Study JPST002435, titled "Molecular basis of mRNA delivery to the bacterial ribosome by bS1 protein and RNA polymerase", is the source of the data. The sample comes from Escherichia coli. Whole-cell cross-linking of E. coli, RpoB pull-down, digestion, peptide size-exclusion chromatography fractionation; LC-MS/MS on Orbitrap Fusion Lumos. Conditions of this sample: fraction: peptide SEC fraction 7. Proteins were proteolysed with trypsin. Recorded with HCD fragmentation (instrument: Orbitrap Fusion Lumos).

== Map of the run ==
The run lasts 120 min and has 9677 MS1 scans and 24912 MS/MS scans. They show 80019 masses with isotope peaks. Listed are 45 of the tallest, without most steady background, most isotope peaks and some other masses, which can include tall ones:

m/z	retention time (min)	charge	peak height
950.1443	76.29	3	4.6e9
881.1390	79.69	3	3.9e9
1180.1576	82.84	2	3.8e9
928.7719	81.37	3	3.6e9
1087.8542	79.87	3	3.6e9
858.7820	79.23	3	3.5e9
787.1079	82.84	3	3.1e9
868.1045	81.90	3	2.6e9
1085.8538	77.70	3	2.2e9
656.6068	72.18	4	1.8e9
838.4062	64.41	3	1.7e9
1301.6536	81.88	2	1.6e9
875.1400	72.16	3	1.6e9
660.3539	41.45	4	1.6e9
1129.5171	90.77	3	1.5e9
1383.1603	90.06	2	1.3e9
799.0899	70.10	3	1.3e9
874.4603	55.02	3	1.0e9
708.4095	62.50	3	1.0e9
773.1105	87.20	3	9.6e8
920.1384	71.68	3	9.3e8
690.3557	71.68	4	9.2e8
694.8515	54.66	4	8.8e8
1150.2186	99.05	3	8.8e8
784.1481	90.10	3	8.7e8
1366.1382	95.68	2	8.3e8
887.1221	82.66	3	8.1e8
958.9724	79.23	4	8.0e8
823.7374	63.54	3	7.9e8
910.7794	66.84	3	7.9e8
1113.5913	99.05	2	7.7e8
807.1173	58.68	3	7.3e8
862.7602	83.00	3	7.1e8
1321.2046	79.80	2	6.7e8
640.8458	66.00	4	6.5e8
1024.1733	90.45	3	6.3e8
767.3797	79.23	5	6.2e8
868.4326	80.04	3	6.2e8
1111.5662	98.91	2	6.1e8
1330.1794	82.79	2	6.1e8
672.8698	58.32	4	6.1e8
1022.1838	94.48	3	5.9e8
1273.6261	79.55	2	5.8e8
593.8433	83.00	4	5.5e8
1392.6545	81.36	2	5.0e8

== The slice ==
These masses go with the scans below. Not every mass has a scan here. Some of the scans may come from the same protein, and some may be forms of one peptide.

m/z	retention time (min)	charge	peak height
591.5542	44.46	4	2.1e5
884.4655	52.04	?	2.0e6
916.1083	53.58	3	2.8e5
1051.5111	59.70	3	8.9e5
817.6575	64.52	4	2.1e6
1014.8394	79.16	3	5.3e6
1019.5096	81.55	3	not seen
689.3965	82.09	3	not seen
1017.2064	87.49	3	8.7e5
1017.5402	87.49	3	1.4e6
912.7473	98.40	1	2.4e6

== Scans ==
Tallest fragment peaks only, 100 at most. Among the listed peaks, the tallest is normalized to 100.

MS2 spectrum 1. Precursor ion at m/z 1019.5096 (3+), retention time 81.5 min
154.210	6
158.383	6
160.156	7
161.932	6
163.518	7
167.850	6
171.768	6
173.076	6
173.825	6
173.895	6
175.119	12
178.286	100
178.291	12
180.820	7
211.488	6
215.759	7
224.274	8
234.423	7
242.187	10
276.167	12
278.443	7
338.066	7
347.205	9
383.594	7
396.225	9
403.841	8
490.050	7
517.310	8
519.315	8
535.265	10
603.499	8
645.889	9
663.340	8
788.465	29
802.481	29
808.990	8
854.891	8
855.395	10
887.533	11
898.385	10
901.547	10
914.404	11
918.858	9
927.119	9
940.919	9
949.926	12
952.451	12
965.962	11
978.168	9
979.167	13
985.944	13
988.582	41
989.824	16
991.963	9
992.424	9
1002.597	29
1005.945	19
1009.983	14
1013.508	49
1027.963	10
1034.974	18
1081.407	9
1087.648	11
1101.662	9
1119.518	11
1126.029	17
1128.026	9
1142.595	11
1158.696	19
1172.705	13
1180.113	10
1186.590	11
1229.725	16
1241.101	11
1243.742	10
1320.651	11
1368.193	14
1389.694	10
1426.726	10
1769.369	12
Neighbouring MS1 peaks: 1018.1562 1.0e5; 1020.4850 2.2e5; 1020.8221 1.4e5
Call: YRNE(me)IC(cam)SFNDDIQGTAAVTVGTLIAASR (less likely); YR(me)NEIC(cam)SFNDDIQGTAAVTVGTLIAASR (less likely); YRNEIC(cam)SFND(me)DIQGTAAVTVGTLIAASR (less likely); YRNEIC(cam)SFNDD(me)IQGTAAVTVGTLIAASR (less likely)
Same sequence; the site is what is uncertain.
What each peak is (best match): 175.119 -> y1; 517.310 -> y5; 788.465 -> y8; 887.533 -> y9; 988.582 -> y10; 1087.648 -> y11; 1158.696 -> y12; 1229.725 -> y13; 914.404 -> b15++; 949.926 -> b16++; 1034.974 -> b18++; 940.919 -> b16-H2O++; 1126.029 -> b20-H2O++; 1013.508 -> prec-H2O+++

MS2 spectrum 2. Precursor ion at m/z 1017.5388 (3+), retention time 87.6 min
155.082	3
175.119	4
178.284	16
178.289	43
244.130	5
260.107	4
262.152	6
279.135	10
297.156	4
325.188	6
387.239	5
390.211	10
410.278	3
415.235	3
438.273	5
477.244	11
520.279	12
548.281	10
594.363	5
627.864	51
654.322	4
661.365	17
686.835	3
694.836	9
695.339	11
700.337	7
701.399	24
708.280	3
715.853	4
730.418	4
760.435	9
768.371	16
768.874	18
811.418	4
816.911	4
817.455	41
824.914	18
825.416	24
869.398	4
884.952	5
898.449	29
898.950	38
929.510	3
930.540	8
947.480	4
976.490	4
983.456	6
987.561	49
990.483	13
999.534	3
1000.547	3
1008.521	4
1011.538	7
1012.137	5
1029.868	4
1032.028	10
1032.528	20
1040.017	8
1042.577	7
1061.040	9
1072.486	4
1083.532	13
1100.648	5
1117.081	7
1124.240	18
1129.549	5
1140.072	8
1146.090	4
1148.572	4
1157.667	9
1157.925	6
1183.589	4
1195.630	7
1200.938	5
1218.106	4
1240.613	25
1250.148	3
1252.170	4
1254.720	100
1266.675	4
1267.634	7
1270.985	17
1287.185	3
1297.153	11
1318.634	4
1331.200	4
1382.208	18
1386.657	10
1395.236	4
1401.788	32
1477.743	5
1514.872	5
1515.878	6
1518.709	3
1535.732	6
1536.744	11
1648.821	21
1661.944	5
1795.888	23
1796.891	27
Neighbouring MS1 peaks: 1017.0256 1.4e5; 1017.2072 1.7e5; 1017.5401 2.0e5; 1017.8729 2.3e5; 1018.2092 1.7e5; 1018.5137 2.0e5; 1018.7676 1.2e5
Call: DKIYPIAQC(cam)NNAFIFPGIGLGVIASGASR via the M+1 peak (highly likely)
What each peak is: 175.119 -> y1; 262.152 -> y2; 390.211 -> y4; 477.244 -> y5; 548.281 -> y6; 661.365 -> y7; 760.435 -> y8; 817.455 -> y9; 930.540 -> y10; 987.561 -> y11; 1100.648 -> y12; 1157.667 -> y13; 1254.720 -> y14; 627.864 -> y14++; 1401.788 -> y15; 701.399 -> y15++; 1514.872 -> y16; 1661.944 -> y17; 244.130 -> b2; 520.279 -> b4; 730.418 -> b6; 929.510 -> b8; 694.836 -> b12++; 1535.732 -> b13; 768.371 -> b13++; 1648.821 -> b14; 824.914 -> b14++; 1795.888 -> b15; 898.449 -> b15++; 1032.028 -> b18++; 1117.081 -> b20++; 1287.185 -> b24++; 1395.236 -> y27-NH3++; 1518.709 -> b13-NH3; 1011.538 -> prec-NH3+++; 155.082 -> int. PG; 325.188 -> int. PGIG; 415.235 -> int. IFPG; 438.273 -> int. PGIGL; 695.339 -> b12++ iso1; 768.874 -> b13++ iso1; 825.416 -> b14++ iso1; 898.950 -> b15++ iso1; 1032.528 -> b18++ iso1; 1515.878 -> y16 iso1; 1536.744 -> b13 iso1; 1796.891 -> b15 iso1

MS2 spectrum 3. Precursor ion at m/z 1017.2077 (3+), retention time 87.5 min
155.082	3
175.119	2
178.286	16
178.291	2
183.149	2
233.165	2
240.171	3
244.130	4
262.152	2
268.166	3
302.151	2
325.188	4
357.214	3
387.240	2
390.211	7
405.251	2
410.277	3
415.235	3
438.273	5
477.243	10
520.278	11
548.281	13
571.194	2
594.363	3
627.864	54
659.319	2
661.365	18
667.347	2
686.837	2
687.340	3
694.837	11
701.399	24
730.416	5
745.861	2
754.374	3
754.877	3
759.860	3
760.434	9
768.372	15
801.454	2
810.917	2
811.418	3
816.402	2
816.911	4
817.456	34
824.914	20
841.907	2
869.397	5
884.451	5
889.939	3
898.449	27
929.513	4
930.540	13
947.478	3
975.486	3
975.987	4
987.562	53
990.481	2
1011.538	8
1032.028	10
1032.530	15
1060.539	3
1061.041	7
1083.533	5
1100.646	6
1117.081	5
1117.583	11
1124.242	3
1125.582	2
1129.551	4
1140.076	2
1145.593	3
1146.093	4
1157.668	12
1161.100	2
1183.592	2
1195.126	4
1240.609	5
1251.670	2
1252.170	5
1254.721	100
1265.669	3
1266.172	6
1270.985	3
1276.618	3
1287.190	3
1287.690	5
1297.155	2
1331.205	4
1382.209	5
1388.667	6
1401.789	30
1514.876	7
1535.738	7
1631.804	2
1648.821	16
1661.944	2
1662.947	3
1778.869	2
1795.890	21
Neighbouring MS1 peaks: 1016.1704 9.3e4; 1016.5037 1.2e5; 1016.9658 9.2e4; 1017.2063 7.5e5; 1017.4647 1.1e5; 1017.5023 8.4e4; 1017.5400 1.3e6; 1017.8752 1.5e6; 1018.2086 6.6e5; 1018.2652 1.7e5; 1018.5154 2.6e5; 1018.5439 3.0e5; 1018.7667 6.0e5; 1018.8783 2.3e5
Call: DKIYPIAQC(cam)NNAFIFPGIGLGVIASGASR (almost certain)
What each peak is: 175.119 -> y1; 262.152 -> y2; 390.211 -> y4; 477.243 -> y5; 548.281 -> y6; 661.365 -> y7; 760.434 -> y8; 817.456 -> y9; 930.540 -> y10; 987.562 -> y11; 1100.646 -> y12; 1157.668 -> y13; 1254.721 -> y14; 627.864 -> y14++; 1401.789 -> y15; 701.399 -> y15++; 1514.876 -> y16; 1661.944 -> y17; 1265.669 -> y25++; 244.130 -> b2; 357.214 -> b3; 520.278 -> b4; 730.416 -> b6; 801.454 -> b7; 929.513 -> b8; 659.319 -> b11++; 1388.667 -> b12; 694.837 -> b12++; 1535.738 -> b13; 768.372 -> b13++; 1648.821 -> b14; 824.914 -> b14++; 1795.890 -> b15; 898.449 -> b15++; 975.486 -> b17++; 1032.028 -> b18++; 1060.539 -> b19++; 1117.081 -> b20++; 1145.593 -> b21++; 1195.126 -> b22++; 1251.670 -> b23++; 1287.190 -> b24++; 759.860 -> b13-NH3++; 1631.804 -> b14-NH3; 816.402 -> b14-NH3++; 1778.869 -> b15-NH3; 889.939 -> b15-NH3++; 1011.538 -> prec-NH3+++; 155.082 -> int. PG; 268.166 -> int. PGI; 302.151 -> int. FPG; 325.188 -> int. PGIG; 405.251 -> int. KIY; 415.235 -> int. IFPG; 438.273 -> int. PGIGL; 816.911 -> b14-NH3++ iso1; 975.987 -> b17++ iso1; 1032.530 -> b18++ iso1; 1061.041 -> b19++ iso1; 1117.583 -> b20++ iso1; 1146.093 -> b21++ iso1; 1252.170 -> b23++ iso1; 1266.172 -> y25++ iso1; 1287.690 -> b24++ iso1; 1662.947 -> y17 iso1

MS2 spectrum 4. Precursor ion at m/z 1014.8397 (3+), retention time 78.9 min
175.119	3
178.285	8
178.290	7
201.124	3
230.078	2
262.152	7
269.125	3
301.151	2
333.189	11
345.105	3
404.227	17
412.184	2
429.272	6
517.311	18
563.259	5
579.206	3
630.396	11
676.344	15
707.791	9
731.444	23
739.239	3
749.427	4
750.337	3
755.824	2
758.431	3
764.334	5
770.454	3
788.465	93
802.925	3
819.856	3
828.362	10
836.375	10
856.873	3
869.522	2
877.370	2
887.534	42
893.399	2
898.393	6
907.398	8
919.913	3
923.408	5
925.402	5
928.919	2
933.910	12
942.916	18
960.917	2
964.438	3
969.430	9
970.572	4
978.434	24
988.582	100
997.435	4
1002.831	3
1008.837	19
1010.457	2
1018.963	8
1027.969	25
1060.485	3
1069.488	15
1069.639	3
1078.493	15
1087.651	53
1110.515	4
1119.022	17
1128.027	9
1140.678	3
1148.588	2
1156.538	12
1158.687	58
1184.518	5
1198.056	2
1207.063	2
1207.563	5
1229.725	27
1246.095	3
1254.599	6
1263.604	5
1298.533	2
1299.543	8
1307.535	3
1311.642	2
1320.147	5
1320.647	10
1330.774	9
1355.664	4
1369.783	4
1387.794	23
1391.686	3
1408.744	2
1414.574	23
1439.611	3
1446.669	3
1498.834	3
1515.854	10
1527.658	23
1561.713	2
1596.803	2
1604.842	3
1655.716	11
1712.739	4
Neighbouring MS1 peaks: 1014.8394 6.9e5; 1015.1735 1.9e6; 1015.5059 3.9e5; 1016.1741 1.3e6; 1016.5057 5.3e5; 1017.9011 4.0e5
Call: YRNEIC(cam)SFNDDIQGTAAVTVGTLIAASR (almost certain)
What each peak is: 175.119 -> y1; 262.152 -> y2; 333.189 -> y3; 404.227 -> y4; 517.311 -> y5; 630.396 -> y6; 731.444 -> y7; 788.465 -> y8; 887.534 -> y9; 988.582 -> y10; 1087.651 -> y11; 1158.687 -> y12; 1229.725 -> y13; 1330.774 -> y14; 1387.794 -> y15; 1515.854 -> y16; 758.431 -> y16++; 563.259 -> b4; 676.344 -> b5; 836.375 -> b6; 923.408 -> b7; 1184.518 -> b9; 1299.543 -> b10; 1414.574 -> b11; 707.791 -> b11++; 1527.658 -> b12; 764.334 -> b12++; 1655.716 -> b13; 828.362 -> b13++; 1712.739 -> b14; 856.873 -> b14++; 907.398 -> b15++; 942.916 -> b16++; 978.434 -> b17++; 1027.969 -> b18++; 1078.493 -> b19++; 1128.027 -> b20++; 1156.538 -> b21++; 1207.063 -> b22++; 1263.604 -> b23++; 1320.147 -> b24++; 1355.664 -> b25++; 770.454 -> y8-H2O; 869.522 -> y9-H2O; 970.572 -> y10-H2O; 1069.639 -> y11-H2O; 1140.678 -> y12-H2O; 1369.783 -> y15-H2O; 1498.834 -> y16-NH3; 749.427 -> y16-H2O++; 755.824 -> b12-NH3++; 819.856 -> b13-NH3++; 898.393 -> b15-H2O++; 933.910 -> b16-H2O++; 969.430 -> b17-H2O++; 1018.963 -> b18-H2O++; 1069.488 -> b19-H2O++; 1119.022 -> b20-H2O++; 1198.056 -> b22-H2O++; 1254.599 -> b23-H2O++; 1311.642 -> b24-NH3++; 1008.837 -> prec-H2O+++; 201.124 -> int. VT; 230.078 -> int. ND; 301.151 -> int. GTAA; 345.105 -> int. NDD; 1207.563 -> b22++ iso1; 1320.647 -> b24++ iso1

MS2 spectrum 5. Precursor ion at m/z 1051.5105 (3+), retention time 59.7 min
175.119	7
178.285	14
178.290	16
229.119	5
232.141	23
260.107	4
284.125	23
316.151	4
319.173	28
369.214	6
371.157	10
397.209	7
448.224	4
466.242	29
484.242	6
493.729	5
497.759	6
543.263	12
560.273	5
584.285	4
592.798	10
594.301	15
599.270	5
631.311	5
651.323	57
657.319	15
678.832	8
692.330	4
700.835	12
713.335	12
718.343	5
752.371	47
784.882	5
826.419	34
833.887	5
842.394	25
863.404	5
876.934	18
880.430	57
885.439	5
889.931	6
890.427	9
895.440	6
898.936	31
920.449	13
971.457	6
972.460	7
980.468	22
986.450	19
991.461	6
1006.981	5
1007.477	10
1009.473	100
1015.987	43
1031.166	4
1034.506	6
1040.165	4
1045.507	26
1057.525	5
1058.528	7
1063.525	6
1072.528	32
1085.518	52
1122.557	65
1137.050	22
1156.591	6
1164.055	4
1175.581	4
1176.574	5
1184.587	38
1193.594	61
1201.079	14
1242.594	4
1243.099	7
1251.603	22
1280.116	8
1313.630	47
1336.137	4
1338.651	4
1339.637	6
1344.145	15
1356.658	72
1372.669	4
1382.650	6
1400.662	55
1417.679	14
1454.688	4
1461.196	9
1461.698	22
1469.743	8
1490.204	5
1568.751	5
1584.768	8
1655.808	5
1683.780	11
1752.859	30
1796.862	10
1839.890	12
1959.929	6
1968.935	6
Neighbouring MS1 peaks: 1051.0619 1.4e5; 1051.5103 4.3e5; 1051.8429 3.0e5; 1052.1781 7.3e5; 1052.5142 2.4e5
Call: RQENGQIC(cam)VVESPADIYAIEQTGQFSGR (almost certain)
What each peak is: 175.119 -> y1; 232.141 -> y2; 319.173 -> y3; 466.242 -> y4; 594.301 -> y5; 651.323 -> y6; 752.371 -> y7; 880.430 -> y8; 1009.473 -> y9; 1122.557 -> y10; 1193.594 -> y11; 1356.658 -> y12; 678.832 -> y12++; 1469.743 -> y13; 1584.768 -> y14; 1655.808 -> y15; 1752.859 -> y16; 876.934 -> y16++; 1839.890 -> y17; 920.449 -> y17++; 1968.935 -> y18; 1034.506 -> y19++; 1164.055 -> y21++; 713.335 -> b6; 826.419 -> b7; 986.450 -> b8; 493.729 -> b8++; 1085.518 -> b9; 543.263 -> b9++; 1184.587 -> b10; 592.798 -> b10++; 1313.630 -> b11; 657.319 -> b11++; 1400.662 -> b12; 700.835 -> b12++; 1568.751 -> b14; 784.882 -> b14++; 1683.780 -> b15; 842.394 -> b15++; 1796.862 -> b16; 898.936 -> b16++; 1959.929 -> b17; 980.468 -> b17++; 1015.987 -> b18++; 1072.528 -> b19++; 1137.050 -> b20++; 1201.079 -> b21++; 1251.603 -> b22++; 1280.116 -> b23++; 1344.145 -> b24++; 1417.679 -> b25++; 1461.196 -> b26++; 863.404 -> y8-NH3; 991.461 -> y9-H2O; 1175.581 -> y11-H2O; 1176.574 -> y11-NH3; 1338.651 -> y12-H2O; 1339.637 -> y12-NH3; 1490.204 -> y27-NH3++; 584.285 -> b10-NH3++; 1382.650 -> b12-H2O; 833.887 -> b15-NH3++; 889.931 -> b16-H2O++; 890.427 -> b16-NH3++; 971.457 -> b17-H2O++; 1006.981 -> b18-H2O++; 1007.477 -> b18-NH3++; 1063.525 -> b19-H2O++; 1242.594 -> b22-H2O++; 1243.099 -> b22-NH3++; 1057.525 -> a9; 1156.591 -> a10; 1372.669 -> a12; 1045.507 -> prec-H2O+++; 229.119 -> int. VE; 260.107 -> int. C(cam)V; 284.125 -> int. PAD; 316.151 -> int. VES; 371.157 -> int. SPAD; 397.209 -> int. PADI; 560.273 -> int. PADIY; 631.311 -> int. PADIYA; 1058.528 -> a9 iso1; 1461.698 -> b26++ iso1

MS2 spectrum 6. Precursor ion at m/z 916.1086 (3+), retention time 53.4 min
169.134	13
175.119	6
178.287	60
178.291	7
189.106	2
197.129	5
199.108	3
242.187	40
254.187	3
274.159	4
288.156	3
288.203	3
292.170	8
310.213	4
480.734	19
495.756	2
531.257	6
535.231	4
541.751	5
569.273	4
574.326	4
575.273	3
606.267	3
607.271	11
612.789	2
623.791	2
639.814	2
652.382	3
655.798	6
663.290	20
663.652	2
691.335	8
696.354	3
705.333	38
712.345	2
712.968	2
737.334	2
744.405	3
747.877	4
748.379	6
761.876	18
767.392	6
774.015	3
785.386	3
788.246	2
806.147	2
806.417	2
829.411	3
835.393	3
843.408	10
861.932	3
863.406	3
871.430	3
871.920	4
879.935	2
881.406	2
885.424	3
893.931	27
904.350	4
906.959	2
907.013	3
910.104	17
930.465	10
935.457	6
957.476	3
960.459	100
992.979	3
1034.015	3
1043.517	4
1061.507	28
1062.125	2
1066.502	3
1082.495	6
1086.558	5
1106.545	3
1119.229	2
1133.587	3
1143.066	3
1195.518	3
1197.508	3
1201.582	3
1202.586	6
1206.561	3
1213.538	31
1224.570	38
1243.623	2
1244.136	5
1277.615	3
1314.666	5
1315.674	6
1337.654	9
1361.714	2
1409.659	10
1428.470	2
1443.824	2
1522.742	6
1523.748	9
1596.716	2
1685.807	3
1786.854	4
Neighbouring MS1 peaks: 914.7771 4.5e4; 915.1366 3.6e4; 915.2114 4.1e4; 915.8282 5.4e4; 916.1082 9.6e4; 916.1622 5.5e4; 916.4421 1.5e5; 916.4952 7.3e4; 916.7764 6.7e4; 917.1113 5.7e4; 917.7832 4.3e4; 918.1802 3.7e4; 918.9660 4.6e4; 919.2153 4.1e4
Call: LVNNHLDEM(ox)MPVIYTPTVGAAC(cam)ER (highly likely)
What each peak is: 175.119 -> y1; 535.231 -> y4; 606.267 -> y5; 663.290 -> y6; 863.406 -> y8; 960.459 -> y9; 480.734 -> y9++; 1061.507 -> y10; 531.257 -> y10++; 1224.570 -> y11; 612.789 -> y11++; 1337.654 -> y12; 767.392 -> y14++; 806.417 -> b7; 935.457 -> b8; 1082.495 -> b9; 541.751 -> b9++; 1213.538 -> b10; 607.271 -> b10++; 655.798 -> b11++; 1409.659 -> b12; 705.333 -> b12++; 1522.742 -> b13; 761.876 -> b13++; 1685.807 -> b14; 843.408 -> b14++; 1786.854 -> b15; 893.931 -> b15++; 992.979 -> b17++; 1106.545 -> b20++; 1206.561 -> y11-H2O; 1195.518 -> b10-H2O; 885.424 -> b15-NH3++; 910.104 -> prec-H2O+++; 169.134 -> int. PV-CO; 197.129 -> int. PV; 199.108 -> int. TP; 310.213 -> int. PVI; 574.326 -> int. PVIYT; 1523.748 -> b13 iso1

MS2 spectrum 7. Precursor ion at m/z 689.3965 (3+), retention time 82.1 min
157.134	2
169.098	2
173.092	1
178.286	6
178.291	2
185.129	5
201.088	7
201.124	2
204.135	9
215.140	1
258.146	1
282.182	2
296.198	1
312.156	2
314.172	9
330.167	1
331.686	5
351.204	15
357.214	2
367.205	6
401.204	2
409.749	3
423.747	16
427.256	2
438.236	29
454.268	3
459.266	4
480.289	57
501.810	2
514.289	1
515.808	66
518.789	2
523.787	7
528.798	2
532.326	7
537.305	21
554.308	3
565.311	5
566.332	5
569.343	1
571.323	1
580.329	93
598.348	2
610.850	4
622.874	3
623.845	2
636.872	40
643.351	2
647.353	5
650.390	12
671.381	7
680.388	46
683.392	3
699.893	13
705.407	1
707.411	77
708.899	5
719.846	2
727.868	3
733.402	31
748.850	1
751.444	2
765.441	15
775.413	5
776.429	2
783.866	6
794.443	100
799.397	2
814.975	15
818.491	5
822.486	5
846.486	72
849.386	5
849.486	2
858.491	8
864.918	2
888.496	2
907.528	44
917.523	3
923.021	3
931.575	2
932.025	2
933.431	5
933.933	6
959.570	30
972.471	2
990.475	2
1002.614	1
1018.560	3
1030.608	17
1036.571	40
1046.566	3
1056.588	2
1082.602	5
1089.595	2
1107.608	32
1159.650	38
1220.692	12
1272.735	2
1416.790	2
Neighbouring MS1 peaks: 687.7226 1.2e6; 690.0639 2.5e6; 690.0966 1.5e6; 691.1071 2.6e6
Call: not identified

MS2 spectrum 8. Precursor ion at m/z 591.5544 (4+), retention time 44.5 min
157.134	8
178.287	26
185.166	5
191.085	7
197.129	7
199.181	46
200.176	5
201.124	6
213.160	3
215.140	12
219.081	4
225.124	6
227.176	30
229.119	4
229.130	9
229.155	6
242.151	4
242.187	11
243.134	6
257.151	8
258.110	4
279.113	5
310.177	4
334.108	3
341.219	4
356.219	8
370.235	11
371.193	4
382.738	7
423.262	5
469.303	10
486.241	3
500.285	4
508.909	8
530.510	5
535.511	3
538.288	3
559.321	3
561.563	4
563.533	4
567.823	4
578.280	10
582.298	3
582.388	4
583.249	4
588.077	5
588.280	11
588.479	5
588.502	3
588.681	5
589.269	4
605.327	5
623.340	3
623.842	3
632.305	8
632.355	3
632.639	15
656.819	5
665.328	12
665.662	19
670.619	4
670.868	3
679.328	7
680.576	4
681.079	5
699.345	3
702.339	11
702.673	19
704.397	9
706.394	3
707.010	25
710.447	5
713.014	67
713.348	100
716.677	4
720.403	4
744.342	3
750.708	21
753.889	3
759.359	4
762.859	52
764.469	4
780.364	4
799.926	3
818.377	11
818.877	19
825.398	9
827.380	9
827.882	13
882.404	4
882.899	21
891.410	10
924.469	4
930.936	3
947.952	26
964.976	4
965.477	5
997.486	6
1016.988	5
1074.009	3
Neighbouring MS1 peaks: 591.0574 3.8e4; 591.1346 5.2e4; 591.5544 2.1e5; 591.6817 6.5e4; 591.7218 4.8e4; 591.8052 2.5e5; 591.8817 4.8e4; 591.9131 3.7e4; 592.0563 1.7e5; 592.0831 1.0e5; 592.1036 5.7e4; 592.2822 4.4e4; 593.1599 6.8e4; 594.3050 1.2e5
Call: ILE(me)VLQEPDNHHVSAEDLYK (highly likely)
What each peak is: 310.177 -> y2; 423.262 -> y3; 538.288 -> y4; 825.398 -> y7; 924.469 -> y8; 656.819 -> y11++; 762.859 -> y13++; 508.909 -> y13+++; 827.380 -> y14++; 891.410 -> y15++; 947.952 -> y16++; 632.305 -> y16+++; 997.486 -> y17++; 665.328 -> y17+++; 713.014 -> y18+++; 750.708 -> y19+++; 227.176 -> b2; 370.235 -> b3; 469.303 -> b4; 582.388 -> b5; 710.447 -> b6; 818.377 -> y14-H2O++; 882.404 -> y15-H2O++; 882.899 -> y15-NH3++; 199.181 -> a2; 185.166 -> int. VL-CO; 201.124 -> int. DL-CO; 213.160 -> int. VL; 215.140 -> int. E(me)V-CO; 225.124 -> int. E(me)V-H2O; 229.119 -> int. DL; 229.155 -> int. LE(me)-CO; 242.151 -> int. LQ; 243.134 -> int. E(me)V; 257.151 -> int. LE(me); 258.110 -> int. QE; 341.219 -> int. VLQ; 356.219 -> int. LE(me)V; 371.193 -> int. LQE; 632.639 -> y16+++ iso1; 665.662 -> y17+++ iso1; 713.348 -> y18+++ iso1; 818.877 -> y14-H2O++ iso1; 827.882 -> y14++ iso1

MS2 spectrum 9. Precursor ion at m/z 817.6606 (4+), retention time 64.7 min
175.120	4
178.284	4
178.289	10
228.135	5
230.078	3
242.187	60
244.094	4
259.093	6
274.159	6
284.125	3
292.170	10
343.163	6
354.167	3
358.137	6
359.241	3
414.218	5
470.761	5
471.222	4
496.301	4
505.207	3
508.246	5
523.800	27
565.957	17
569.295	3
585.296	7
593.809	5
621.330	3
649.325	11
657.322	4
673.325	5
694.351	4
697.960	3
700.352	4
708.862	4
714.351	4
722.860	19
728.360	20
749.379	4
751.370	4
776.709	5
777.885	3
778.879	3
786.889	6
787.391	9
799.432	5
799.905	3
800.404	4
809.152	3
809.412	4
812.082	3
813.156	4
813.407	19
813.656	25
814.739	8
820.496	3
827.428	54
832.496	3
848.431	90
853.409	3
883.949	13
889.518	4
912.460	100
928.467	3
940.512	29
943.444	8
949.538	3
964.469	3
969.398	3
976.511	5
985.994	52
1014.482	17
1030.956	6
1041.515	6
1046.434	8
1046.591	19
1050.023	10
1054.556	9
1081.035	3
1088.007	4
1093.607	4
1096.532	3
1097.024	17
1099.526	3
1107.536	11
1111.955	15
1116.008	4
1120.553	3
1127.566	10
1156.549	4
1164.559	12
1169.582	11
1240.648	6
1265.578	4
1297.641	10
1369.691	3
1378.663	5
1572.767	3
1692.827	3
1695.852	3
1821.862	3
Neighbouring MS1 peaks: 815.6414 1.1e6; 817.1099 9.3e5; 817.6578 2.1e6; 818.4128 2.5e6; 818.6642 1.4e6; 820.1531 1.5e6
Call: EREELAVINDQFGAPTGAELLADC(cam)TAHAIR (almost certain)
What each peak is: 175.120 -> y1; 359.241 -> y3; 496.301 -> y4; 943.444 -> y8; 1014.482 -> y9; 1127.566 -> y10; 1240.648 -> y11; 1369.691 -> y12; 749.379 -> y14++; 799.905 -> y15++; 1695.852 -> y16; 848.431 -> y16++; 565.957 -> y16+++; 883.949 -> y17++; 912.460 -> y18++; 985.994 -> y19++; 1050.023 -> y20++; 700.352 -> y20+++; 1107.536 -> y21++; 1164.559 -> y22++; 776.709 -> y22+++; 657.322 -> b5; 728.360 -> b6; 827.428 -> b7; 414.218 -> b7++; 940.512 -> b8; 470.761 -> b8++; 1054.556 -> b9; 1169.582 -> b10; 585.296 -> b10++; 1297.641 -> b11; 649.325 -> b11++; 722.860 -> b12++; 751.370 -> b13++; 1572.767 -> b14; 786.889 -> b14++; 1041.515 -> y20-NH3++; 809.412 -> b7-H2O; 714.351 -> b12-NH3++; 777.885 -> b14-H2O++; 799.432 -> a7; 813.156 -> prec-H2O++++; 813.407 -> prec-NH3++++; 228.135 -> int. IN; 230.078 -> int. ND; 244.094 -> int. DQ; 259.093 -> int. EE; 343.163 -> int. IND; 358.137 -> int. NDQ; 471.222 -> int. INDQ; 505.207 -> int. NDQF; 569.295 -> int. PTGAEL; 787.391 -> b14++ iso1; 800.404 -> y15++ iso1; 813.656 -> prec-NH3++++ iso1

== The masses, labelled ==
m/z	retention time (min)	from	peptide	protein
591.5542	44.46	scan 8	ILE(me)VLQEPDNHHVSAEDLYK	fur
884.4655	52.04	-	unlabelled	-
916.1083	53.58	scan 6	LVNNHLDEM(ox)MPVIYTPTVGAAC(cam)ER	maeA
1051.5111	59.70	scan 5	RQENGQIC(cam)VVESPADIYAIEQTGQFSGR	recR
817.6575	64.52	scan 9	EREELAVINDQFGAPTGAELLADC(cam)TAHAIR	rfbD
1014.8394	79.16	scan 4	YRNEIC(cam)SFNDDIQGTAAVTVGTLIAASR	maeA
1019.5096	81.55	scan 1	YRNE(me)IC(cam)SFNDDIQGTAAVTVGTLIAASR (only a guess)	maeA, if the peptide is right
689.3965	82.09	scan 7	unlabelled	-
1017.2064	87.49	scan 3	DKIYPIAQC(cam)NNAFIFPGIGLGVIASGASR	maeA
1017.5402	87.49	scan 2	DKIYPIAQC(cam)NNAFIFPGIGLGVIASGASR via the M+1 peak	maeA
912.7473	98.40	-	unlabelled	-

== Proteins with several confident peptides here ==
- Scans 2, 3, 4 and 6: 3 peptides of NAD-dependent malic enzyme (maeA, P26616). These scans cover residues 91-114, 260-287 and 453-481 of its 565 residues. Scan 1 may belong here too.